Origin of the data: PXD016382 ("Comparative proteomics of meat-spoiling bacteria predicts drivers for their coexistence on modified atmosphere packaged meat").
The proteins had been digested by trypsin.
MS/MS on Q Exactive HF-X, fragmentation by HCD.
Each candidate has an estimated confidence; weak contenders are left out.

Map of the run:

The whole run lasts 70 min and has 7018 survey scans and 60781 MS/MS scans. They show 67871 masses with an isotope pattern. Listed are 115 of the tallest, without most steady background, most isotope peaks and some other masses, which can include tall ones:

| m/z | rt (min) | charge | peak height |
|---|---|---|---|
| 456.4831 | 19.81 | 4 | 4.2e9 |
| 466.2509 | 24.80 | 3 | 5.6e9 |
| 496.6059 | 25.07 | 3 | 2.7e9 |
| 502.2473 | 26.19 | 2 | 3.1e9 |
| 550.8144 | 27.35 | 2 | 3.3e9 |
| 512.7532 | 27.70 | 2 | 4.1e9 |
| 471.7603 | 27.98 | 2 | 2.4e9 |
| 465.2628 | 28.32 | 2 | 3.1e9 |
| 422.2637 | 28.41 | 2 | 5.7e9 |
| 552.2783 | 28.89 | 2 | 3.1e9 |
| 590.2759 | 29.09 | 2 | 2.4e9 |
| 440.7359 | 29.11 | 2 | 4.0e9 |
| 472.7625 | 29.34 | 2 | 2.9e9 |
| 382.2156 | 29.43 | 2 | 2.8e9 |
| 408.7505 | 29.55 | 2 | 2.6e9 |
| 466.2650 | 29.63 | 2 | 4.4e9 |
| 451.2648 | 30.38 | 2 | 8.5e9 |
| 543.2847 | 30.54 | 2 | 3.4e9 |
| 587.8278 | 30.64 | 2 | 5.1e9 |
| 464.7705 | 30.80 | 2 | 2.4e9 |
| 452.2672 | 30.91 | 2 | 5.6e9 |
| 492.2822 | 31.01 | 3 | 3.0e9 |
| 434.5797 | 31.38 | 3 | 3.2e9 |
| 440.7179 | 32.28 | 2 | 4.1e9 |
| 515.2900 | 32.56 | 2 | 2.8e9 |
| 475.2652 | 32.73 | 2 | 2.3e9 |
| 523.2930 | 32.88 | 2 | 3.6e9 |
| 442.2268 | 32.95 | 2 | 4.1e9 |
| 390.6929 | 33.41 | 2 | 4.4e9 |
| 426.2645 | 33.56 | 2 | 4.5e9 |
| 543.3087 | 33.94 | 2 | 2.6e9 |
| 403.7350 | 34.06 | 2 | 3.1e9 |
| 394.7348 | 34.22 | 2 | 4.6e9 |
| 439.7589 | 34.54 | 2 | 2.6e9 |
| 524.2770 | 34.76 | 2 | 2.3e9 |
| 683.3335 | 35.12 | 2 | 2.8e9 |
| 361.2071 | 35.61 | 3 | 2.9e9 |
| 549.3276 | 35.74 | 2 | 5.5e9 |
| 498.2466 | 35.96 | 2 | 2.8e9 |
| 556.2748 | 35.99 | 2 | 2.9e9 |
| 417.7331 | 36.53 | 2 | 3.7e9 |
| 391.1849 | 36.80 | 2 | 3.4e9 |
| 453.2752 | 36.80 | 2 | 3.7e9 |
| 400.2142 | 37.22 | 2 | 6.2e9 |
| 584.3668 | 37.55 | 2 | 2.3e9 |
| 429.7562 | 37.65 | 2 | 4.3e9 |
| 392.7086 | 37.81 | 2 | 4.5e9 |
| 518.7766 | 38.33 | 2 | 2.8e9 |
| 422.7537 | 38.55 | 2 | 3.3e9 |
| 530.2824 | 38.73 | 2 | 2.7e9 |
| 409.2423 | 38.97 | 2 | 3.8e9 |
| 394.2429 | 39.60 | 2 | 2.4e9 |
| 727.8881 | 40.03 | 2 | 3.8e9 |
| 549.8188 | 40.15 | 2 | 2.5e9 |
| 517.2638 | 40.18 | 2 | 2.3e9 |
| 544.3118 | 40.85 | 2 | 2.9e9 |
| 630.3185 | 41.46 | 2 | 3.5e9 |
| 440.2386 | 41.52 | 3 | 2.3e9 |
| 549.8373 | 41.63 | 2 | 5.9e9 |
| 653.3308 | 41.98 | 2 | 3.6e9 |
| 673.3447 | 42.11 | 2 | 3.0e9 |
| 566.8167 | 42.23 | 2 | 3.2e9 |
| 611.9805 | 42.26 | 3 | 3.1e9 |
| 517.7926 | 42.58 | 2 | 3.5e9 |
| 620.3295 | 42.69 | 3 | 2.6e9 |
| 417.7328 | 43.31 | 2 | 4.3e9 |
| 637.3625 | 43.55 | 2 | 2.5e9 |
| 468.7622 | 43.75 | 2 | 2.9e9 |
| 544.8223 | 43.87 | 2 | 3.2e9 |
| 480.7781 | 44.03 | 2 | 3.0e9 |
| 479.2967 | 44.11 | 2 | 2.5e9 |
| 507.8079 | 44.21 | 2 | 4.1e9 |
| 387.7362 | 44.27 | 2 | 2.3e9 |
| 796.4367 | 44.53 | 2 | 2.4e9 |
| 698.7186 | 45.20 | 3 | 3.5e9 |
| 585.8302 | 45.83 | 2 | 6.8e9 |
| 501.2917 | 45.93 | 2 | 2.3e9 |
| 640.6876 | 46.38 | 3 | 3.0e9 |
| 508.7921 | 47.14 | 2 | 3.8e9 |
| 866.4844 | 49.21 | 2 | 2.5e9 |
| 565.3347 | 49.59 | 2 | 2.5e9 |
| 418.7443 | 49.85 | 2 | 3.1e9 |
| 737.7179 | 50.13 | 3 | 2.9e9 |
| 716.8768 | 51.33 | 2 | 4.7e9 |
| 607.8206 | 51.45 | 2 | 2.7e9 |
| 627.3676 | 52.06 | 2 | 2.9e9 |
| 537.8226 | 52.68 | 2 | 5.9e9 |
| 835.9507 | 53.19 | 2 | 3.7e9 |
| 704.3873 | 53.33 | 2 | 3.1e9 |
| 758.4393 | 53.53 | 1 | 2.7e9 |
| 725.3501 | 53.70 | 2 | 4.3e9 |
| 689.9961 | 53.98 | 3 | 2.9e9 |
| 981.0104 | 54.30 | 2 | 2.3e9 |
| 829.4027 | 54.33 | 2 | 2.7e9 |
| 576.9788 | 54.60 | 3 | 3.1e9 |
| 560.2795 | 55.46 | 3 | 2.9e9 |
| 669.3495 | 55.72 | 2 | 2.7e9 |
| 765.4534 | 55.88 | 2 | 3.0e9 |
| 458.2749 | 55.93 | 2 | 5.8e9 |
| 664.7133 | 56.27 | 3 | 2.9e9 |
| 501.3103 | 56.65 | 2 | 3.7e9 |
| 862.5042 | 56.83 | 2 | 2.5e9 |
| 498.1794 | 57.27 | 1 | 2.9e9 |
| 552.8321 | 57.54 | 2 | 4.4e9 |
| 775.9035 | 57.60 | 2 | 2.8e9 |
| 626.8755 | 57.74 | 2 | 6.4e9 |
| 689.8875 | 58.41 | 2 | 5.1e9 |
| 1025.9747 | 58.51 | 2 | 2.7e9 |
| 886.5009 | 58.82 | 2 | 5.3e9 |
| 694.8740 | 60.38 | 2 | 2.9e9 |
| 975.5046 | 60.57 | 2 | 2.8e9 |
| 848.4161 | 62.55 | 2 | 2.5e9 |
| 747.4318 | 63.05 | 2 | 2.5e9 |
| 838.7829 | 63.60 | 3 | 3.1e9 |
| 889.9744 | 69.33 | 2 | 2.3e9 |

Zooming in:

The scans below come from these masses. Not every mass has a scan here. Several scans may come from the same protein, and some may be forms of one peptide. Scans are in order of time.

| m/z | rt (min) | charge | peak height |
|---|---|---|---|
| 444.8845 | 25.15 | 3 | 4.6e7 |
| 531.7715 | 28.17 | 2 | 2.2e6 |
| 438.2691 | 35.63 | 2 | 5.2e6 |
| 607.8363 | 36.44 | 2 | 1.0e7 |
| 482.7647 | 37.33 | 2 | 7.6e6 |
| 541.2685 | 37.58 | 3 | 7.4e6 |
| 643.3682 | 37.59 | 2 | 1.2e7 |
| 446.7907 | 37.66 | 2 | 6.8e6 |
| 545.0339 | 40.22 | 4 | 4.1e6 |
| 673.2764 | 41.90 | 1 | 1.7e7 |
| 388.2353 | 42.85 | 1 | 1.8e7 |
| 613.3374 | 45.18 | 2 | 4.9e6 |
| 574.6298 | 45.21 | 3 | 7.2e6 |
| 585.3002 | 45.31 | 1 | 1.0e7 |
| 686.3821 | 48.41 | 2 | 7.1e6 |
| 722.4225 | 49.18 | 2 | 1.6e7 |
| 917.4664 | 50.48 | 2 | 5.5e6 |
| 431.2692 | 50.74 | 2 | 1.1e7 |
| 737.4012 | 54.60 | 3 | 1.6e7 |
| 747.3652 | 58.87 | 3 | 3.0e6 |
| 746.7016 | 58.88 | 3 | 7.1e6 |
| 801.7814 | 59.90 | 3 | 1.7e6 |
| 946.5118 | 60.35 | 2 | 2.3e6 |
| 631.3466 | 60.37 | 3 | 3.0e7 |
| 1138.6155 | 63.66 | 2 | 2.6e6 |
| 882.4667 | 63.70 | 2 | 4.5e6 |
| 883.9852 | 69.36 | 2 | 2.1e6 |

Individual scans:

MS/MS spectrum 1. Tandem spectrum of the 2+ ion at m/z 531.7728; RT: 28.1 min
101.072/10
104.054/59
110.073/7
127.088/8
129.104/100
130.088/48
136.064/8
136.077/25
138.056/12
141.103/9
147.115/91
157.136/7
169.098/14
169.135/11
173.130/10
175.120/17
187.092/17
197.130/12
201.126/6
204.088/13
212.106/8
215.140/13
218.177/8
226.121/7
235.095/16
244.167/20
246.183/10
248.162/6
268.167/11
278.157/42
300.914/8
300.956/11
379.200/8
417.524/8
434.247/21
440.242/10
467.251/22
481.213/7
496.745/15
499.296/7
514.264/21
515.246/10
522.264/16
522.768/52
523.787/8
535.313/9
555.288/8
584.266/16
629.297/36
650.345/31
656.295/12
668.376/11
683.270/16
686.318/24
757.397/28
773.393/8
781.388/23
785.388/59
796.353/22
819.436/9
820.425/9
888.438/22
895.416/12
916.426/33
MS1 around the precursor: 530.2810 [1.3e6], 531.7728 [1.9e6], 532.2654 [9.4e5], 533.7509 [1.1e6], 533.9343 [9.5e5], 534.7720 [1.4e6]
Peak assignments: 147.115 y1 | 278.157 y2 | 434.247 y4 | 467.251 y8^2+ | 514.264 b4 | 629.297 b5 | 686.318 b6 | 785.388 b7 | 916.426 b8 | 129.104 y1-H2O | 130.088 y1-NH3 | 215.140 a2 | 757.397 a7 | 888.438 a8 | 522.768 precursor-H2O^2+ | 104.054 immonium M
Leading candidate: ELRDN[Deamidated]GVMK
Assignment confidence: 98%
From: Carbamoyl phosphate synthase small chain (carA, A0ABS7V404)

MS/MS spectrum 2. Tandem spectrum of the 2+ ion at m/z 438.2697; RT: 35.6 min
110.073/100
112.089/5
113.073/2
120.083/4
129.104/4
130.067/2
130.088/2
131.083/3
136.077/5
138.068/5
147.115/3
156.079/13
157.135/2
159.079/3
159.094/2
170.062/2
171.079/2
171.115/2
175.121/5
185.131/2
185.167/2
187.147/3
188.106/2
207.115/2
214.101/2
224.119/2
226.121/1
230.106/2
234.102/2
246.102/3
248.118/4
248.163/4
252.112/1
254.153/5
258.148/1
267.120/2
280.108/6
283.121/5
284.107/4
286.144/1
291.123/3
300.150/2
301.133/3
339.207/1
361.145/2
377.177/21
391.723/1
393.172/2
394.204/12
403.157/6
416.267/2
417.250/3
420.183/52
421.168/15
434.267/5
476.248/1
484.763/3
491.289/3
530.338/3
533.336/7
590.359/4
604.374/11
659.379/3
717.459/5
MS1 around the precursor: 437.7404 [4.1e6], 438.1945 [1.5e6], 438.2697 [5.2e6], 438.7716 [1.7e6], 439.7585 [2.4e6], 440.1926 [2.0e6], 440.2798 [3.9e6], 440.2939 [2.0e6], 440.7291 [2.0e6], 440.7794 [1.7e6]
Peak assignments: 147.115 y1 | 248.163 y2 | 434.267 y4 | 533.336 y5 | 604.374 y6 | 717.459 y7 | 159.079 b2 | 129.104 y1-H2O | 130.088 y1-NH3 | 254.153 b3-H2O | 131.083 a2
Leading candidate: GTLAVSVTK
Assignment confidence: 90%
From: YfhO family protein (KIJ07_01315, A0ABS7V1Y2)

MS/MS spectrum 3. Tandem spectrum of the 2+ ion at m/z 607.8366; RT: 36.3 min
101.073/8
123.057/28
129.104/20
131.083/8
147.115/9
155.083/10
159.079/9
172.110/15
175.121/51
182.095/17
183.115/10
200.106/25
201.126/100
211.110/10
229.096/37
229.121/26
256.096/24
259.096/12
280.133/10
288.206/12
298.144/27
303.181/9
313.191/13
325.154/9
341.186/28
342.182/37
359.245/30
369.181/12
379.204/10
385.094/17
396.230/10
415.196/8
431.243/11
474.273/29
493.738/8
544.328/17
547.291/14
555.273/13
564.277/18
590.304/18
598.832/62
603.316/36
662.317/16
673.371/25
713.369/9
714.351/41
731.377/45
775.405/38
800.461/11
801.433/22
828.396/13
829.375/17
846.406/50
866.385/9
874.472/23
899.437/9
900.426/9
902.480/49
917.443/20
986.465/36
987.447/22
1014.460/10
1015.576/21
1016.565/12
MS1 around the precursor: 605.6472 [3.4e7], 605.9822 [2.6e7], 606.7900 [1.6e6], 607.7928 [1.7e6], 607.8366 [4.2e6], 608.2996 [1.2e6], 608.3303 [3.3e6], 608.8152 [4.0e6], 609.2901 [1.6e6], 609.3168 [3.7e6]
Peak assignments: 175.121 y1 | 303.181 y2 | 431.243 y3 | 544.328 y4 | 673.371 y5 | 801.433 y6 | 902.480 y7 | 200.106 b2 | 313.191 b3 | 182.095 b2-H2O | 396.230 b4-H2O | 101.073 a1 | 172.110 a2 | 598.832 precursor-H2O^2+
Leading candidate: QAITQELQQR
Assignment confidence: 99%
From: DNA polymerase III subunit delta (holA, A0AB35G270)
Another precursor seems to contribute: NNLVIDASQNK/2 at m/z 608.33, with 147.115 y1 | 229.096 b2 | 342.182 b3 | 547.291 y5 | 662.317 y6 | 775.405 y7 | 874.472 y8

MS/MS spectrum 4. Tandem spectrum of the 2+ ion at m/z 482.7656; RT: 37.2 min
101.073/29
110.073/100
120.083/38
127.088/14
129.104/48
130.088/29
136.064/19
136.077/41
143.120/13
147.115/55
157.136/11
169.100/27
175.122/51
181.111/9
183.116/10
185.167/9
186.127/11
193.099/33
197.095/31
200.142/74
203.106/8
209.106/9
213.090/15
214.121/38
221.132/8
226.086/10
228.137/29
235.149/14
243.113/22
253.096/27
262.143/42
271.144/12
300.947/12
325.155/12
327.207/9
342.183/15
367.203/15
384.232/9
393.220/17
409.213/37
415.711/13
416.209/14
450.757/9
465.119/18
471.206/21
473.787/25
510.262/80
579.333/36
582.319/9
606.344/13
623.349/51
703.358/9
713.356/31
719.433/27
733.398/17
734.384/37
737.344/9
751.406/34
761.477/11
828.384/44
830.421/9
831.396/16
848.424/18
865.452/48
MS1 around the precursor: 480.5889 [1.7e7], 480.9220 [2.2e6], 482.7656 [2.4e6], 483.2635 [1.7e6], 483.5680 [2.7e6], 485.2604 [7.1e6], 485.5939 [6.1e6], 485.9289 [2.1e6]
Peak assignments: 147.115 y1 | 262.143 y2 | 409.213 y3 | 510.262 y4 | 623.349 y5 | 751.406 y6 | 865.452 y7 | 214.121 b2 | 342.183 b3 | 129.104 y1-H2O | 130.088 y1-NH3 | 733.398 y6-H2O | 734.384 y6-NH3 | 367.203 y6-H2O^2+ | 848.424 y7-NH3 | 197.095 b2-NH3 | 325.155 b3-NH3 | 186.127 a2 | 101.073 immonium Q | 120.083 immonium F
Leading candidate: VNQLTFDK
Assignment confidence: 99%
From: YfhO family protein (KIJ07_01315, A0ABS7V1Y2)

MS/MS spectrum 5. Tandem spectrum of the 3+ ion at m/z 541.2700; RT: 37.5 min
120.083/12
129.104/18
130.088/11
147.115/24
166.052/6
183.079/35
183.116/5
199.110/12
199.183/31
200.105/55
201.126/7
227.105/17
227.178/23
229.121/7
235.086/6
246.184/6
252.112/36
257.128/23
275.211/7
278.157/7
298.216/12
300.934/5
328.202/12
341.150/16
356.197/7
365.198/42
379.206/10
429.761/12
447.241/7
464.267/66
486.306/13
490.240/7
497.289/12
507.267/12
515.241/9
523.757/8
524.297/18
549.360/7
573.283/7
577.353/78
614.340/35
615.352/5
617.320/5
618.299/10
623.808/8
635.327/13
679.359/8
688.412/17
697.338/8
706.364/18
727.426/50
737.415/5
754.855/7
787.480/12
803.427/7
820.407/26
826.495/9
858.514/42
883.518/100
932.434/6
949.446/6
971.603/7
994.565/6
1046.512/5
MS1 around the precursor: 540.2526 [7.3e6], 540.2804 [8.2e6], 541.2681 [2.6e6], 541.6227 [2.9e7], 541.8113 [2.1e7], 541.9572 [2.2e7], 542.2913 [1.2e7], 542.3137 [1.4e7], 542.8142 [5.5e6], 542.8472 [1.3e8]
Peak assignments: 679.359 y6 | 573.283 y10^2+ | 623.808 y11^2+ | 697.338 y12^2+ | 754.855 y13^2+ | 229.121 b2 | 201.126 a2 | 120.083 immonium F
Leading candidate: LDFTSQNHGYAVNR
Assignment confidence: 90%
From: Carbamoyl phosphate synthase small chain (carA, A0ABS7V404)

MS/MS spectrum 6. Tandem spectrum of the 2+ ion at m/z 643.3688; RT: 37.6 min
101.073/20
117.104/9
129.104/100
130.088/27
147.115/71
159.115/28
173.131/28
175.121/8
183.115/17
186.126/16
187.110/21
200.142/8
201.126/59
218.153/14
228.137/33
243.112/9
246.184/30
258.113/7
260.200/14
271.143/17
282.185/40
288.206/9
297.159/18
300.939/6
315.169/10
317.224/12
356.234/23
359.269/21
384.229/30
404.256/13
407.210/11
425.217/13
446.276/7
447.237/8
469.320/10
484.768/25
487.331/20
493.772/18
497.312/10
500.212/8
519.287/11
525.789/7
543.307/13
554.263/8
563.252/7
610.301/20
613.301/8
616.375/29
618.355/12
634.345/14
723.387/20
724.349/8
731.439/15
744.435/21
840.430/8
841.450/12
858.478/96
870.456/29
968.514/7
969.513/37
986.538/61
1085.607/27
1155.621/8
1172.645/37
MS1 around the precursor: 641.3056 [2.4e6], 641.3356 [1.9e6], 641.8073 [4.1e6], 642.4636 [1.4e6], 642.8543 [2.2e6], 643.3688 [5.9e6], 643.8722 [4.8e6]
Peak assignments: 147.115 y1 | 246.184 y2 | 359.269 y3 | 487.331 y4 | 616.375 y5 | 744.435 y6 | 858.478 y7 | 986.538 y8 | 493.772 y8^2+ | 1085.607 y9 | 543.307 y9^2+ | 1172.645 y10 | 201.126 b2 | 129.104 y1-H2O | 130.088 y1-NH3 | 469.320 y4-H2O | 841.450 y7-NH3 | 969.513 y8-NH3 | 484.768 y8-H2O^2+ | 1155.621 y10-NH3 | 183.115 b2-H2O | 282.185 b3-H2O | 173.131 a2 | 159.115 int. SV-CO | 187.110 int. SV | 200.142 int. VQ-CO | 228.137 int. VQ | 243.112 int. QN | 258.113 int. QE | 297.159 int. SVQ-H2O | 315.169 int. SVQ | 101.073 immonium Q
Leading candidate: ISVQNQEQLVK
Assignment confidence: 99%
From: DNA polymerase III subunit delta (holA, A0AB35G270)

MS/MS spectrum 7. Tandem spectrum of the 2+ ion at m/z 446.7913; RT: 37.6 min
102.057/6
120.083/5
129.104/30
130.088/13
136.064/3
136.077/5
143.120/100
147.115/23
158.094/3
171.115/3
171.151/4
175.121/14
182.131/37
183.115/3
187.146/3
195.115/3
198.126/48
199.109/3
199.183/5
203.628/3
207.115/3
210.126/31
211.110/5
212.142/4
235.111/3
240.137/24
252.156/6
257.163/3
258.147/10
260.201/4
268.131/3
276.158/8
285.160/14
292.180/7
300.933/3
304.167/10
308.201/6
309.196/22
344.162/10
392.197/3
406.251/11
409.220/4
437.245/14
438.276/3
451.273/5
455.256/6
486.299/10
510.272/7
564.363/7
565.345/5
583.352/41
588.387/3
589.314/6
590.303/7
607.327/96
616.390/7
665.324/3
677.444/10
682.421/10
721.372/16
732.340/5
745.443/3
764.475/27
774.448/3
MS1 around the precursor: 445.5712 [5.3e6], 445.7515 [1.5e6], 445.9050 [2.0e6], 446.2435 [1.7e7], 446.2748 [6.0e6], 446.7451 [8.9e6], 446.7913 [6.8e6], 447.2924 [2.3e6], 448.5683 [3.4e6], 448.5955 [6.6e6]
Peak assignments: 175.121 y1 | 451.273 y3 | 677.444 y5 | 764.475 y6 | 158.094 y1-NH3 | 198.126 b2-H2O | 199.109 b2-NH3 | 438.276 precursor-NH3^2+ | 136.077 immonium Y
Leading candidate: KSLLIYR
Assignment confidence: 90%
From: DNA polymerase III subunit delta (holA, A0AB35G270)

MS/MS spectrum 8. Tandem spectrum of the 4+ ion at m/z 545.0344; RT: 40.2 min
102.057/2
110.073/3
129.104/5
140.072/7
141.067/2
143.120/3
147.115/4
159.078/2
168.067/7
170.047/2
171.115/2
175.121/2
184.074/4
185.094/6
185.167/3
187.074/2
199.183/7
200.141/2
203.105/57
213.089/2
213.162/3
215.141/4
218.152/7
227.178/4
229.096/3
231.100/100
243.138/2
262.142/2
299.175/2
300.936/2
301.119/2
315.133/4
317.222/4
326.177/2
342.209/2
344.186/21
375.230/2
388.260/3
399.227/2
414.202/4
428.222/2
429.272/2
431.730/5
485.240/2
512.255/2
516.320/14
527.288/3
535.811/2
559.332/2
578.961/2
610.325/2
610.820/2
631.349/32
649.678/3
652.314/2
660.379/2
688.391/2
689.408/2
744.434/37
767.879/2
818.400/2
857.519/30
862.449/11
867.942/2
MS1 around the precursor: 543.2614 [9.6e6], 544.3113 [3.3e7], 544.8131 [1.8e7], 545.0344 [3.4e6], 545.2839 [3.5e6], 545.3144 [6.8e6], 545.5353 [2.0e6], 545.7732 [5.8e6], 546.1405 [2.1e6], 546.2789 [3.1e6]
Peak assignments: 175.121 y1 | 559.332 y5 | 660.379 y6 | 399.227 y7^2+ | 767.879 y13^2+ | 512.255 y13^3+ | 818.400 y14^2+ | 867.942 y15^2+ | 578.961 y15^3+ | 649.678 y17^3+ | 231.100 b2 | 344.186 b3 | 213.089 b2-H2O | 326.177 b3-H2O | 203.105 a2 | 159.078 int. EG-CO | 185.167 int. LV-CO | 187.074 int. EG | 213.162 int. LV | 215.141 int. EL-CO | 243.138 int. EL | 342.209 int. ELV | 102.057 immonium E | 110.073 immonium H
Leading candidate: TELVVTHEEINDHTVEGVR
Assignment confidence: 90%
From: Carbamoyl phosphate synthase small chain (carA, A0ABS7V404)
Another precursor seems to contribute: TEILDGAAVAK/2 at m/z 544.31, with 147.115 y1 | 218.152 y2 | 317.222 y3 | 388.260 y4 | 516.320 y6 | 631.349 y7 | 744.434 y8 | 857.519 y9

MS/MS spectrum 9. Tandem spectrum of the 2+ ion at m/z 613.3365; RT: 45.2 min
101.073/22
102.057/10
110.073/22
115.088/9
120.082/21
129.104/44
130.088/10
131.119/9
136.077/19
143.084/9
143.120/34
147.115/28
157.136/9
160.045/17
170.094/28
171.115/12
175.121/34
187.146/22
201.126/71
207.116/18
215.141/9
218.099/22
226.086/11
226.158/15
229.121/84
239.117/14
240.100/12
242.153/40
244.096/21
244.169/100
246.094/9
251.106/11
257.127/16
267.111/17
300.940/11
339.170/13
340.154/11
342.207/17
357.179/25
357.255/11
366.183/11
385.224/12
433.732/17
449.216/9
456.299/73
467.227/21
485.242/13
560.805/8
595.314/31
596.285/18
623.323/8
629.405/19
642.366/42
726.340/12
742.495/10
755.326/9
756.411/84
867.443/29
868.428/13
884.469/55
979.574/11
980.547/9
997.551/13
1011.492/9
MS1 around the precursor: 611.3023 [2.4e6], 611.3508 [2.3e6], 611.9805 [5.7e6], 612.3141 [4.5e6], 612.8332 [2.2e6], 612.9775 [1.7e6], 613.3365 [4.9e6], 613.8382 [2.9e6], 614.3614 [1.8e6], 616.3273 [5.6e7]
Peak assignments: 175.121 y1 | 456.299 y4 | 642.366 y6 | 756.411 y7 | 884.469 y8 | 997.551 y9 | 229.121 b2 | 342.207 b3 | 867.443 y8-NH3 | 433.732 y8-H2O^2+ | 623.323 b6-H2O | 201.126 a2 | 101.073 immonium Q | 102.057 immonium E
Leading candidate: DLLQNGEPALR
Assignment confidence: 99%
From: DNA polymerase III subunit delta (holA, A0AB35G270)

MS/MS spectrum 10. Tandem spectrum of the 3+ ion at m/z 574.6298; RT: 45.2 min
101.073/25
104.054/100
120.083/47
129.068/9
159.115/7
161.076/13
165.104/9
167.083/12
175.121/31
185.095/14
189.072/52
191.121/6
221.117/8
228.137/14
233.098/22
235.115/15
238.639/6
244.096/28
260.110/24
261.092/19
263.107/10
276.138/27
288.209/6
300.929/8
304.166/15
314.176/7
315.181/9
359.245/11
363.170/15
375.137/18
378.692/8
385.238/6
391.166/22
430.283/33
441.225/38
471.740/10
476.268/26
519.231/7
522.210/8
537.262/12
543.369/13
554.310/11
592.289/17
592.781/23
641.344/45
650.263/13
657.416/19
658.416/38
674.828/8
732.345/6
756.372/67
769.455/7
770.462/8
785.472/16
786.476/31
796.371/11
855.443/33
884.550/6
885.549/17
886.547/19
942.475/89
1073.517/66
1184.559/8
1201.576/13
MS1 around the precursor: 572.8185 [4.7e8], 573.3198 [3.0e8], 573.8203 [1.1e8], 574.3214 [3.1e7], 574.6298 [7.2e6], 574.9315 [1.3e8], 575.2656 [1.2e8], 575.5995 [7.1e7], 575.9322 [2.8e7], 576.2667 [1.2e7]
Peak assignments: 175.121 y1 | 304.166 y2 | 441.225 y3 | 221.117 y3^2+ | 554.310 y4 | 641.344 y5 | 756.372 y6 | 378.692 y6^2+ | 855.443 y7 | 942.475 y8 | 471.740 y8^2+ | 244.096 int. GAD | 391.166 int. GADF | 120.083 immonium F
Leading candidate: IGADFLYSVN[Deamidated]SLHER
Assignment confidence: 99%
From: Elongation factor G (fusA, A0A2R7ZU98, Carnobacterium divergens)

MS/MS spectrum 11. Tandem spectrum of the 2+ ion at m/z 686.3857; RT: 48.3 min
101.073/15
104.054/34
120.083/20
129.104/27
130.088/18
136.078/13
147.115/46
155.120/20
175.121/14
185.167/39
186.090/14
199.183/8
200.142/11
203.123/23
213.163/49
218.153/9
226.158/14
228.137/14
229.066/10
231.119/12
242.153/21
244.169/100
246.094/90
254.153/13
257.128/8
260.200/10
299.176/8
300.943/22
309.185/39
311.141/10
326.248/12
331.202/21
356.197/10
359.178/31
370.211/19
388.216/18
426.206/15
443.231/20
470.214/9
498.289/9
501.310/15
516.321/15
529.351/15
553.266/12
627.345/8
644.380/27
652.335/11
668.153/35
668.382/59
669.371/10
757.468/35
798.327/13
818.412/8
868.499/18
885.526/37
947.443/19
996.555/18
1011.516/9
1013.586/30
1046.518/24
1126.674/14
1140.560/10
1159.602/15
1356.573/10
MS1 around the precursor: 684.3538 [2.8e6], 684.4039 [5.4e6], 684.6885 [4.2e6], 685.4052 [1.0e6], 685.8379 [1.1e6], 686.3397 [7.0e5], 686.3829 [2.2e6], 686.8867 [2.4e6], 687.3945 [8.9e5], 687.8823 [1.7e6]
Peak assignments: 147.115 y1 | 260.200 y2 | 516.321 y4 | 644.380 y5 | 757.468 y6 | 885.526 y7 | 1013.586 y8 | 1126.674 y9 | 246.094 b2 | 359.178 b3 | 129.104 y1-H2O | 130.088 y1-NH3 | 868.499 y7-NH3 | 996.555 y8-NH3 | 229.066 b2-NH3 | 470.214 b4-NH3 | 356.197 int. NLQ | 370.211 int. LQQ | 101.073 immonium Q | 104.054 immonium M
Leading candidate: MNLQQLQQQIK
Assignment confidence: 99%
From: DNA polymerase III subunit delta (holA, A0AB35G270)

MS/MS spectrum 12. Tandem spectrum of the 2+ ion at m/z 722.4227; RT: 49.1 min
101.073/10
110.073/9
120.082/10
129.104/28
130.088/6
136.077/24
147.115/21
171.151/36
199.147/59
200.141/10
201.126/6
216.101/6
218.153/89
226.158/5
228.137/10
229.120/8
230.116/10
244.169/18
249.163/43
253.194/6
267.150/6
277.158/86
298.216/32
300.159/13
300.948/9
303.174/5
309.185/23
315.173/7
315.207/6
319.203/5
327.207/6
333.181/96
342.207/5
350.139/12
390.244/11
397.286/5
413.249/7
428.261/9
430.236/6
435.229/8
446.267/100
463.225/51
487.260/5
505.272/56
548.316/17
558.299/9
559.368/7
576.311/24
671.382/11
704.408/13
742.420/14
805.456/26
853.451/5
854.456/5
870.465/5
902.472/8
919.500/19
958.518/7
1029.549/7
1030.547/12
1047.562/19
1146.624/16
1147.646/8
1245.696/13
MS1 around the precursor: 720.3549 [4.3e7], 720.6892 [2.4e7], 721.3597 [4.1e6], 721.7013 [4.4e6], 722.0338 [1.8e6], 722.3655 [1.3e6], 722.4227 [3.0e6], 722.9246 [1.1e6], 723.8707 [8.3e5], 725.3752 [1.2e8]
Peak assignments: 147.115 y1 | 218.153 y2 | 319.203 y3 | 805.456 y7 | 919.500 y8 | 1047.562 y9 | 1146.624 y10 | 1245.696 y11 | 199.147 b2 | 298.216 b3 | 397.286 b4 | 129.104 y1-H2O | 130.088 y1-NH3 | 200.141 y2-H2O | 201.126 y2-NH3 | 902.472 y8-NH3 | 1029.549 y9-H2O | 171.151 a2 | 327.207 int. VVQ | 487.260 int. PEFL | 101.073 immonium Q | 120.082 immonium F
Leading candidate: VVVVQNPEFLTAK
Assignment confidence: 99%
From: DNA polymerase III subunit delta (holA, A0AB35G270)

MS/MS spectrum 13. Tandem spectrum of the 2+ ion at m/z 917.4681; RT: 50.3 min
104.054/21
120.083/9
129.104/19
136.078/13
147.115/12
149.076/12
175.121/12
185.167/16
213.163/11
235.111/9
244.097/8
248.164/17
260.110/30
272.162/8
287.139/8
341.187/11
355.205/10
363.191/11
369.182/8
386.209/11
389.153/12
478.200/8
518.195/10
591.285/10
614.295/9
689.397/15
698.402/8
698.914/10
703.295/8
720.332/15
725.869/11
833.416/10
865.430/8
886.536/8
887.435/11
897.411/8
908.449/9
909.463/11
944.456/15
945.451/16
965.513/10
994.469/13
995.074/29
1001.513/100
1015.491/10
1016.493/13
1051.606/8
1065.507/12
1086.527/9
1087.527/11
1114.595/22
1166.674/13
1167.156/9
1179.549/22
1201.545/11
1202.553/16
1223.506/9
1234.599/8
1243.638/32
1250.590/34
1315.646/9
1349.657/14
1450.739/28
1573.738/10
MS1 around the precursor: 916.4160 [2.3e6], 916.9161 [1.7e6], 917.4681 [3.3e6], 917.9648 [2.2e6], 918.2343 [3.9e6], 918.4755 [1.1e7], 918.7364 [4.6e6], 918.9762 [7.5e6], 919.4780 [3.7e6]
Peak assignments: 175.121 y1 | 1243.638 y11 | 235.111 b2 | 478.200 b4 | 591.285 b5 | 720.332 b6 | 833.416 b7 | 1001.513 b9 | 1114.595 b10 | 887.435 y8-NH3 | 136.078 immonium Y
Leading candidate: YAENIELPALNESQSR
Assignment confidence: 99%
From: DNA polymerase III subunit delta (holA, A0AB35G270)

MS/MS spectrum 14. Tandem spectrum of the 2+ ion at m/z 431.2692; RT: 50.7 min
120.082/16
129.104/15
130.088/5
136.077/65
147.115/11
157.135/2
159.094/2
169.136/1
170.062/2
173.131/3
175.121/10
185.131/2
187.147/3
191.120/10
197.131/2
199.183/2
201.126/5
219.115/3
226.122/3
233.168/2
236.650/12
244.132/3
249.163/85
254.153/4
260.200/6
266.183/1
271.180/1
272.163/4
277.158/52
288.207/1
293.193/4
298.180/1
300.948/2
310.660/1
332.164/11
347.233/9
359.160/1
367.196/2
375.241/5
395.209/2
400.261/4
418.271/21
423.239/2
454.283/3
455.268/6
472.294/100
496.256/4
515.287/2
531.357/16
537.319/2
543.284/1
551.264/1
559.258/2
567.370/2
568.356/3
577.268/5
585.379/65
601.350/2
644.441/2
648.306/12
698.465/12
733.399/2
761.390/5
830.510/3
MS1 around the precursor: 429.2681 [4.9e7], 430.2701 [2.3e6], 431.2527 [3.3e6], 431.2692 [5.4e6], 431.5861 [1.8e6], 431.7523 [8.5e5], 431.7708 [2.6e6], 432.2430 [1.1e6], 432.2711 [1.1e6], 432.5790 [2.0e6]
Peak assignments: 175.121 y1 | 288.207 y2 | 375.241 y3 | 472.294 y4 | 236.650 y4^2+ | 585.379 y5 | 293.193 y5^2+ | 698.465 y6 | 277.158 b2 | 271.180 y2-NH3 | 454.283 y4-H2O | 455.268 y4-NH3 | 567.370 y5-H2O | 568.356 y5-NH3 | 249.163 a2 | 173.131 int. SL-CO | 201.126 int. SL | 298.180 int. LPS | 136.077 immonium Y
Leading candidate: YLLPSLR
Assignment confidence: 99%
From: DNA polymerase III subunit delta (holA, A0AB35G270)
Another precursor seems to contribute: AFDKDAIIASLK/3 at m/z 431.25, with 147.115 y1 | 219.115 b2 | 260.200 y2 | 347.233 y3 | 418.271 y4 | 531.357 y5 | 577.268 b5 | 644.441 y6 | 648.306 b6 | 761.390 b7 | 830.510 y8

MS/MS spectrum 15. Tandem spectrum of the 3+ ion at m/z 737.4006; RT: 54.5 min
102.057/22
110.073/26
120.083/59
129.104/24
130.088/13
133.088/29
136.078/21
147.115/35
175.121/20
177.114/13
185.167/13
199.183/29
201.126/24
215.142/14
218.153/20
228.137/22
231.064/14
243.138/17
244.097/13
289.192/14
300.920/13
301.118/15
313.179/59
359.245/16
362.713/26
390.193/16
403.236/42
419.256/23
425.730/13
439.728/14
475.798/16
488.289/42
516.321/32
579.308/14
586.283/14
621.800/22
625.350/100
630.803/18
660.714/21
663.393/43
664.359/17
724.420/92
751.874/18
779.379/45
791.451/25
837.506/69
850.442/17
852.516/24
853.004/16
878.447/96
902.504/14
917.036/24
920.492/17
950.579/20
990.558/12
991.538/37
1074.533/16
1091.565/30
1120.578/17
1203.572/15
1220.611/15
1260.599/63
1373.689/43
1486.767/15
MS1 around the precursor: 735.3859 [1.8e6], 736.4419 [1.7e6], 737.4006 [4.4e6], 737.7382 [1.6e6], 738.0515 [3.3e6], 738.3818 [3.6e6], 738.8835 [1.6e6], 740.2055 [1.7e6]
Peak assignments: 175.121 y1 | 359.245 y3 | 488.289 y4 | 625.350 y5 | 313.179 y5^2+ | 724.420 y6 | 362.713 y6^2+ | 837.506 y7 | 419.256 y7^2+ | 475.798 y8^2+ | 852.516 y16^2+ | 917.036 y17^2+ | 660.714 y18^3+ | 231.064 b2 | 1260.599 b12 | 630.803 b12^2+ | 1373.689 b13 | 1486.767 b14 | 586.283 b11-H2O^2+ | 621.800 b12-H2O^2+ | 201.126 int. SL | 215.142 int. EI-CO | 243.138 int. EI | 102.057 immonium E | 110.073 immonium H | 120.083 immonium F
Leading candidate: DDFESLRPAASAIIVHEIAR
Assignment confidence: 99%
From: Carbamoyl phosphate synthase small chain (carA, A0ABS7V404)

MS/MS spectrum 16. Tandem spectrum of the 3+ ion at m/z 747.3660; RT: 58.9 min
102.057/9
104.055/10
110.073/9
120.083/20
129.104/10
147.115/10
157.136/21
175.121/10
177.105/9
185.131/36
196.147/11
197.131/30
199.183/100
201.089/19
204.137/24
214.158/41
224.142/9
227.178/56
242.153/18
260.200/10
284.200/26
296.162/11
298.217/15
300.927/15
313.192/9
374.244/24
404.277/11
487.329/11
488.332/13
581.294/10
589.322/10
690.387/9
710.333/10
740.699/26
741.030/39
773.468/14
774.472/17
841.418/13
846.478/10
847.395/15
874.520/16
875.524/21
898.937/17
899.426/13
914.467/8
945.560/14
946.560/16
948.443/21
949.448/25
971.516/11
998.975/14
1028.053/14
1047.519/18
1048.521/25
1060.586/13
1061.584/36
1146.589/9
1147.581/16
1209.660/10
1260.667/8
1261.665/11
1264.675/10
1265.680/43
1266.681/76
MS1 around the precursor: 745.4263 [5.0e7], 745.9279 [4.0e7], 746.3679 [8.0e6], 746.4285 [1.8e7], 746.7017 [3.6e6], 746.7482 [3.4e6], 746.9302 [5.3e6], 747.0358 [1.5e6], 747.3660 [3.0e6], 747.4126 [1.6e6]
Peak assignments: 175.121 y1 | 581.294 y5 | 710.333 y6 | 847.395 y7 | 948.443 y8 | 1047.519 y9 | 1146.589 y10 | 740.699 precursor-H2O^3+ | 741.030 precursor-NH3^3+ | 102.057 immonium E | 104.055 immonium M | 110.073 immonium H | 120.083 immonium F | 949.448 y8 M+1 | 1048.521 y9 M+1
Leading candidate: DLAKEGMTM[Oxidation]VVVTHEMGFAR selected as M+2
Assignment confidence: 55%
Also possible: DLAKEGM[Oxidation]TMVVVTHEMGFAR selected as M+2 (35%)
The doubt is over which residue is modified.
From: Amino acid ABC transporter ATP-binding protein (artR, A0A1D2K1V2, Brochothrix thermosphacta)

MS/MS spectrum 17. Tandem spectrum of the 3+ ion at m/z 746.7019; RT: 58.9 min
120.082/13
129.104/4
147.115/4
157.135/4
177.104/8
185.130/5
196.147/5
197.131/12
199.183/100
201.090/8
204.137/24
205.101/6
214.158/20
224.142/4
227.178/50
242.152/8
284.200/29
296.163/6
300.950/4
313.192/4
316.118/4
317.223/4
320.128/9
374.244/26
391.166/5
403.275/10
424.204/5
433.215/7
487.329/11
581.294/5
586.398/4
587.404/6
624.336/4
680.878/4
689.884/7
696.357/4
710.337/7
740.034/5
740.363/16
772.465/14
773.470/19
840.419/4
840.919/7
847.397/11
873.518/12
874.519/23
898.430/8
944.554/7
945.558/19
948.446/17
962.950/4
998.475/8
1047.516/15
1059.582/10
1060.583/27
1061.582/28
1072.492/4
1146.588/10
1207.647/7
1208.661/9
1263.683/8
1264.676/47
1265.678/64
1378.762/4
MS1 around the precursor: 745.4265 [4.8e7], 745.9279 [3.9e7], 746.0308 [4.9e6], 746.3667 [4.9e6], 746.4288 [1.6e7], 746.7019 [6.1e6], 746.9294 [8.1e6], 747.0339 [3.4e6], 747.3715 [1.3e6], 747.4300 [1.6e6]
Peak assignments: 581.294 y5 | 710.337 y6 | 847.397 y7 | 424.204 y7^2+ | 948.446 y8 | 1047.516 y9 | 1146.588 y10 | 696.357 b13^2+ | 120.082 immonium F
Leading candidate: DLAKEGMTM[Oxidation]VVVTHEMGFAR
Assignment confidence: 65%
Also possible: DLAKEGM[Oxidation]TMVVVTHEMGFAR (25%)
The doubt is over which residue is modified.
From: Amino acid ABC transporter ATP-binding protein (artR, A0A1D2K1V2, Brochothrix thermosphacta)
Another precursor seems to contribute: ILGFDATGEVIGLGK/2 at m/z 745.43, with 147.115 y1 | 204.137 y2 | 227.178 b2 | 284.200 b3 | 317.223 y3 | 374.244 y4 | 487.329 y5 | 586.398 y6 | 772.465 y8 | 873.518 y9 | 944.554 y10 | 1059.582 y11

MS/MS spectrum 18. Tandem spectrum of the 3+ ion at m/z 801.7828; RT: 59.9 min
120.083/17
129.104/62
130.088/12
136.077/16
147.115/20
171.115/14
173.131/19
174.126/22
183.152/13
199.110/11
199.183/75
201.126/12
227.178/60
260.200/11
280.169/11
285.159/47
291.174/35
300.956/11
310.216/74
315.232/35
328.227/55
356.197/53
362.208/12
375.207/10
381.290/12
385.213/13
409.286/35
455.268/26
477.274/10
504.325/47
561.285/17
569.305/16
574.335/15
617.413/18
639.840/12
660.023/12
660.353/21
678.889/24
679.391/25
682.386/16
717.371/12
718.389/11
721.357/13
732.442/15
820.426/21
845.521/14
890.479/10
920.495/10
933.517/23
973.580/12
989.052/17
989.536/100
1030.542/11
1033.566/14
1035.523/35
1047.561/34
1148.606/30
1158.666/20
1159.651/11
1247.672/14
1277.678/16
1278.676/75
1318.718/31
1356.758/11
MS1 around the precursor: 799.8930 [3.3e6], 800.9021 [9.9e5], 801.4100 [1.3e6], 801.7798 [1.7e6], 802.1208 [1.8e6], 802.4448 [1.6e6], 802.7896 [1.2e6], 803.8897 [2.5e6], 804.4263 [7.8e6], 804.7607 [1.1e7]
Peak assignments: 147.115 y1 | 260.200 y2 | 504.325 y4 | 617.413 y5 | 732.442 y6 | 845.521 y7 | 973.580 y8 | 1158.666 y10 | 1356.758 y12 | 678.889 y12^2+ | 721.357 b7 | 820.426 b8 | 933.517 b9 | 1047.561 b10 | 129.104 y1-H2O | 130.088 y1-NH3 | 199.110 b2-NH3 | 1030.542 b10-NH3 | 120.083 immonium F | 136.077 immonium Y | 679.391 y12^2+ M+1
Leading candidate: KSGIGYDVINPTGQQLDLPFLK
Assignment confidence: 99%
From: YfhO family protein (KIJ07_01315, A0ABS7V1Y2)

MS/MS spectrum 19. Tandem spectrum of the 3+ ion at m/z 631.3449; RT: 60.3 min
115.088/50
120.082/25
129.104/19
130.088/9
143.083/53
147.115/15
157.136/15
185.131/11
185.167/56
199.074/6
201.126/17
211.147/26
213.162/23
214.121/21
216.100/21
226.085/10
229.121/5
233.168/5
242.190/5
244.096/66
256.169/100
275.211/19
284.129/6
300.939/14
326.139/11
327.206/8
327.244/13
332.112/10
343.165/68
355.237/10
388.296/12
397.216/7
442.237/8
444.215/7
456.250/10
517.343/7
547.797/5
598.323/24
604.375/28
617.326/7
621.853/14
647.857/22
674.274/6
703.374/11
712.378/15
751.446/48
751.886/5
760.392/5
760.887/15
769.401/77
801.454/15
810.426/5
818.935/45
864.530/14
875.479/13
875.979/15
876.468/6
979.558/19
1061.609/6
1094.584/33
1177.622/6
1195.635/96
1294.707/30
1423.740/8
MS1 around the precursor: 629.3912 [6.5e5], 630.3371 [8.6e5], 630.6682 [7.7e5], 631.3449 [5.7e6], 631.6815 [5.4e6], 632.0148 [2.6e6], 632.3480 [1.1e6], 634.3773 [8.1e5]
Peak assignments: 147.115 y1 | 275.211 y2 | 388.296 y3 | 517.343 y4 | 604.375 y5 | 751.446 y6 | 864.530 y7 | 979.558 y8 | 1094.584 y9 | 547.797 y9^2+ | 1195.635 y10 | 1294.707 y11 | 647.857 y11^2+ | 1423.740 y12 | 712.378 y12^2+ | 769.401 y13^2+ | 818.935 y14^2+ | 875.479 y15^2+ | 143.083 b2 | 256.169 b3 | 355.237 b4 | 598.323 b6 | 129.104 y1-H2O | 130.088 y1-NH3 | 1177.622 y10-H2O | 703.374 y12-H2O^2+ | 760.392 y13-H2O^2+ | 760.887 y13-NH3^2+ | 810.426 y14-NH3^2+ | 115.088 a2 | 327.244 a4 | 157.136 int. AL-CO | 185.131 int. AL | 185.167 int. LV-CO | 201.126 int. VT | 213.162 int. LV | 214.121 int. VN | 216.100 int. NE-CO | 226.085 int. NE-H2O | 229.121 int. EV | 242.190 int. IK | 244.096 int. NE | 327.206 int. LVN | 332.112 int. TDD | 343.165 int. VNE | 442.237 int. VNEV | 444.215 int. NEVT | 456.250 int. LVNE | 120.082 immonium F | 875.979 y15^2+ M+1
Leading candidate: AALVNEVTDDIFSEIKK
Assignment confidence: 99%
From: Carbamoyl phosphate synthase small chain (carA, A0ABS7V404)

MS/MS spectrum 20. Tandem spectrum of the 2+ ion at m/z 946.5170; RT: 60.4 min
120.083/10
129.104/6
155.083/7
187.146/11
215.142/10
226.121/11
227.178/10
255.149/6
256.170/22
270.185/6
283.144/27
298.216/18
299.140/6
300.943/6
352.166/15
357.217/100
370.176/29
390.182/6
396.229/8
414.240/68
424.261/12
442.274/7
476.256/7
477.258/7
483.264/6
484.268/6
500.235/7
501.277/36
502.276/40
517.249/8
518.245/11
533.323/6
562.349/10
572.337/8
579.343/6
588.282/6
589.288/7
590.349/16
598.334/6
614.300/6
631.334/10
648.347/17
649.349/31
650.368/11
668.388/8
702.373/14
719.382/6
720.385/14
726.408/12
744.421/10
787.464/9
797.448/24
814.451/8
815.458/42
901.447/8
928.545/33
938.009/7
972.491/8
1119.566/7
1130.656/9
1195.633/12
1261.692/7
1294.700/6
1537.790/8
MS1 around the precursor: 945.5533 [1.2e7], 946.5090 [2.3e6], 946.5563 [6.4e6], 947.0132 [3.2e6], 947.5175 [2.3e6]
The same neutral mass as scan 19, at another charge and at about the same time. Recurring here: scan 19's b3, y10 and y11.
Peak assignments: 1195.633 y10 | 1294.700 y11 | 1537.790 y13 | 256.170 b3 | 129.104 y1-H2O | 938.009 precursor-NH3^2+ | 120.083 immonium F
Leading candidate: AALVNEVTDDIFSEIKK
Assignment confidence: 90%
From: Carbamoyl phosphate synthase small chain (carA, A0ABS7V404)

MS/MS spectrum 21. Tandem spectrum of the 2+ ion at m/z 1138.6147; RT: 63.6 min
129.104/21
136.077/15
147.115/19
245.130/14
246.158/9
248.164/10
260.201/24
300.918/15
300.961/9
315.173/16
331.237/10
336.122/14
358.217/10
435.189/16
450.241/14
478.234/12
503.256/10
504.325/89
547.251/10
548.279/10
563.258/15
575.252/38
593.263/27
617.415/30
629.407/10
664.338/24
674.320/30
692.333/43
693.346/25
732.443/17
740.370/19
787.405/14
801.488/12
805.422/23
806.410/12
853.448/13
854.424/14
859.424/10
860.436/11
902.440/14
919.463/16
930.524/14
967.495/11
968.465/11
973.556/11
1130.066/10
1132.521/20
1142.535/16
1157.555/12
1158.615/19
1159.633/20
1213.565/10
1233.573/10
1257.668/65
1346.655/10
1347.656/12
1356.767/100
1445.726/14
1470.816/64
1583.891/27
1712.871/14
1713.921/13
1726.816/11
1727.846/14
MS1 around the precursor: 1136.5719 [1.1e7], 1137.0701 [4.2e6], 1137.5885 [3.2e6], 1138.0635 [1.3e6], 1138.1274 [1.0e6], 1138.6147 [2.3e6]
Peak assignments: 147.115 y1 | 260.201 y2 | 504.325 y4 | 617.415 y5 | 732.443 y6 | 1356.767 y12 | 1470.816 y13 | 1583.891 y14 | 315.173 b4 | 478.234 b5 | 593.263 b6 | 692.333 b7 | 805.422 b8 | 919.463 b9 | 129.104 y1-H2O | 575.252 b6-H2O | 674.320 b7-H2O | 787.405 b8-H2O | 902.440 b9-NH3 | 1157.555 b12-NH3 | 450.241 a5 | 664.338 a7 | 245.130 int. PF | 336.122 int. GYD | 358.217 int. LPF | 435.189 int. GYDV | 136.077 immonium Y
Leading candidate: SGIGYDVINPTGQQLDLPFLK selected as M+1
Assignment confidence: 99%
From: YfhO family protein (KIJ07_01315, A0ABS7V1Y2)

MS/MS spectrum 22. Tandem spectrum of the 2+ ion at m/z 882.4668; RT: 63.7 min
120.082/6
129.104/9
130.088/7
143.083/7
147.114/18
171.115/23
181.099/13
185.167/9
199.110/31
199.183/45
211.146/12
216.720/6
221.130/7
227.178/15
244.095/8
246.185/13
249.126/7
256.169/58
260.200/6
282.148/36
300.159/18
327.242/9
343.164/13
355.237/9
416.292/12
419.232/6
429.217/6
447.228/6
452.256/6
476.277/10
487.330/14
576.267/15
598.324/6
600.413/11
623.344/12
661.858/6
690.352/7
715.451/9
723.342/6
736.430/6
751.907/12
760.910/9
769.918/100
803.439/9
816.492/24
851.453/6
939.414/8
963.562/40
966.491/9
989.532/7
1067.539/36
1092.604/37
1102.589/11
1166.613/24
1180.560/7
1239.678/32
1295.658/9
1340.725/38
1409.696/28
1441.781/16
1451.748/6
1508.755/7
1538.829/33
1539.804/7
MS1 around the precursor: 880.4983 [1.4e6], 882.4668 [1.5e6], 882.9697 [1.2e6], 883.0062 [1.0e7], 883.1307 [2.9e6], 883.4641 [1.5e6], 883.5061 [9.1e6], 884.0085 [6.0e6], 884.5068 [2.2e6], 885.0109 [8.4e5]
Relative to scan 19, the neutral mass is about 128.09 Da lighter. The peaks in common include scan 19's b2, b3, b4, b6 and y1. Moved by the same mass: that scan's y3 to 260.200 (y2 here), y5 to 476.277 (y4 here), y6 to 623.344 (y5 here), y7 to 736.430 (y6 here), y8 to 851.453 (y7 here).
Peak assignments: 147.114 y1 | 260.200 y2 | 476.277 y4 | 623.344 y5 | 736.430 y6 | 851.453 y7 | 966.491 y8 | 1067.539 y9 | 1166.613 y10 | 1295.658 y11 | 1409.696 y12 | 1508.755 y13 | 143.083 b2 | 256.169 b3 | 355.237 b4 | 598.324 b6 | 129.104 y1-H2O | 130.088 y1-NH3 | 452.256 b5-NH3 | 327.242 a4 | 343.164 int. VNE | 120.082 immonium F
Leading candidate: AALVNEVTDDIFSEIK
Assignment confidence: 99%
From: Carbamoyl phosphate synthase small chain (carA, A0ABS7V404)
Another precursor seems to contribute: IIPTTFEFTDIAGIVK/2 at m/z 883.00, with 227.178 b2 | 246.185 y2 | 416.292 y4 | 487.330 y5 | 600.413 y6 | 816.492 y8 | 963.562 y9 | 1092.604 y10 | 1239.678 y11 | 1340.725 y12 | 1441.781 y13 | 1538.829 y14

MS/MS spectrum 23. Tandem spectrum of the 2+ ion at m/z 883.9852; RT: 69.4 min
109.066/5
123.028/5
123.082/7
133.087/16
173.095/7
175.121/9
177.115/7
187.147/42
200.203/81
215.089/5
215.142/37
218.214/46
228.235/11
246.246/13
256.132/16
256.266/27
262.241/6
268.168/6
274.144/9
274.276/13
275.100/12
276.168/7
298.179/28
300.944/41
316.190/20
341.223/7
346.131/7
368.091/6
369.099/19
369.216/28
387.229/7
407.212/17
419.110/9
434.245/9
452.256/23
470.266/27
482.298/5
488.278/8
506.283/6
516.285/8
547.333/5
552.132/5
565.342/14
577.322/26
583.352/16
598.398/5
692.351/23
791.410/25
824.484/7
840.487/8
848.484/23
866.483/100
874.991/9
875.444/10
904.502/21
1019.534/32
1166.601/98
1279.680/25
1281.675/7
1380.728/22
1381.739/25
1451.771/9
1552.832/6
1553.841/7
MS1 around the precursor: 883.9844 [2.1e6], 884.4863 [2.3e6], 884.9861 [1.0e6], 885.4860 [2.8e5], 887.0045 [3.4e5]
Peak assignments: 175.121 y1 | 276.168 y2 | 407.212 y3 | 506.283 y4 | 577.322 y5 | 692.351 y6 | 791.410 y7 | 904.502 y8 | 1019.534 y9 | 1166.601 y10 | 1279.680 y11 | 1380.728 y12 | 1451.771 y13 | 1552.832 y14 | 215.142 b2 | 316.190 b3 | 387.229 b4 | 488.278 b5 | 298.179 b3-H2O | 369.216 b4-H2O | 470.266 b5-H2O | 583.352 b6-H2O | 187.147 a2 | 874.991 precursor-H2O^2+ | 173.095 int. TA | 256.132 int. TAT-H2O | 274.144 int. TAT | 1381.739 y12 M+1 | 1553.841 y14 M+1
Leading candidate: TLTATIFDLVDAVMTR
Assignment confidence: 99%
From: DNA polymerase III subunit delta (holA, A0AB35G270)

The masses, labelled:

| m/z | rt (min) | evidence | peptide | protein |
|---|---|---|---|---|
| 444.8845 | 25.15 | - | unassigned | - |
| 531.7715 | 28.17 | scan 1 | ELRDN[Deamidated]GVMK | carA |
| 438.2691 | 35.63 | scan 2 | GTLAVSVTK | YfhO family protein (A0ABS7V1Y2) |
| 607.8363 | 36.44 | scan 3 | QAITQELQQR | holA |
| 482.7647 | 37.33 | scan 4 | VNQLTFDK | YfhO family protein (A0ABS7V1Y2) |
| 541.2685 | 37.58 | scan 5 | LDFTSQNHGYAVNR | carA |
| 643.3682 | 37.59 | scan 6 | ISVQNQEQLVK | holA |
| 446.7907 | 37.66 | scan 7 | KSLLIYR | holA |
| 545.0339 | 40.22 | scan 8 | TELVVTHEEINDHTVEGVR | carA |
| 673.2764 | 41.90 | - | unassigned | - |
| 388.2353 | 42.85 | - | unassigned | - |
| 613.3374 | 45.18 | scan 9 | DLLQNGEPALR | holA |
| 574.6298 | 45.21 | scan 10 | IGADFLYSVN[Deamidated]SLHER | fusA |
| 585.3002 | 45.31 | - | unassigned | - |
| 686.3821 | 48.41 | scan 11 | MNLQQLQQQIK | holA |
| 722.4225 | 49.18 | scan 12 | VVVVQNPEFLTAK | holA |
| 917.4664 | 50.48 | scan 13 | YAENIELPALNESQSR | holA |
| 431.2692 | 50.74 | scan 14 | YLLPSLR | holA |
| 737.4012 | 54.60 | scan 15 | DDFESLRPAASAIIVHEIAR | carA |
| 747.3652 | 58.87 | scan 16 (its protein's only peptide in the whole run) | DLAKEGMTM[Oxidation]VVVTHEMGFAR selected as M+2 (site uncertain) | artR (rests on one peptide) |
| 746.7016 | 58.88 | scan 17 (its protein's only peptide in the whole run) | DLAKEGMTM[Oxidation]VVVTHEMGFAR (site uncertain) | artR (rests on one peptide) |
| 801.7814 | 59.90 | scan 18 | KSGIGYDVINPTGQQLDLPFLK | YfhO family protein (A0ABS7V1Y2) |
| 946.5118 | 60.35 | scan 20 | AALVNEVTDDIFSEIKK | carA |
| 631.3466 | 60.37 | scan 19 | AALVNEVTDDIFSEIKK | carA |
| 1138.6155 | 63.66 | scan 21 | SGIGYDVINPTGQQLDLPFLK selected as M+1 | YfhO family protein (A0ABS7V1Y2) |
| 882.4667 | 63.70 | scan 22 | AALVNEVTDDIFSEIK | carA |
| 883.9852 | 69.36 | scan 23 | TLTATIFDLVDAVMTR | holA |

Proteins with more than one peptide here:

- Scans 1, 5, 8, 15, 19, 20 and 22: 6 peptides of Carbamoyl phosphate synthase small chain (carA, A0ABS7V404). These scans cover residues 67-86, 120-145, 281-294 and 300-318 of its 362 residues.
- Scans 2, 4, 18 and 21: 4 peptides of YfhO family protein (KIJ07_01315, A0ABS7V1Y2). These scans cover residues 420-427, 474-495 and 518-526 of its 565 residues.
- Scans 3, 6, 7, 9, 11, 12, 13, 14 and 23: 9 peptides of DNA polymerase III subunit delta (holA, A0AB35G270). These scans cover residues 1-11, 77-89, 92-102, 135-160, 212-227, 231-248 and 294-300 of its 333 residues.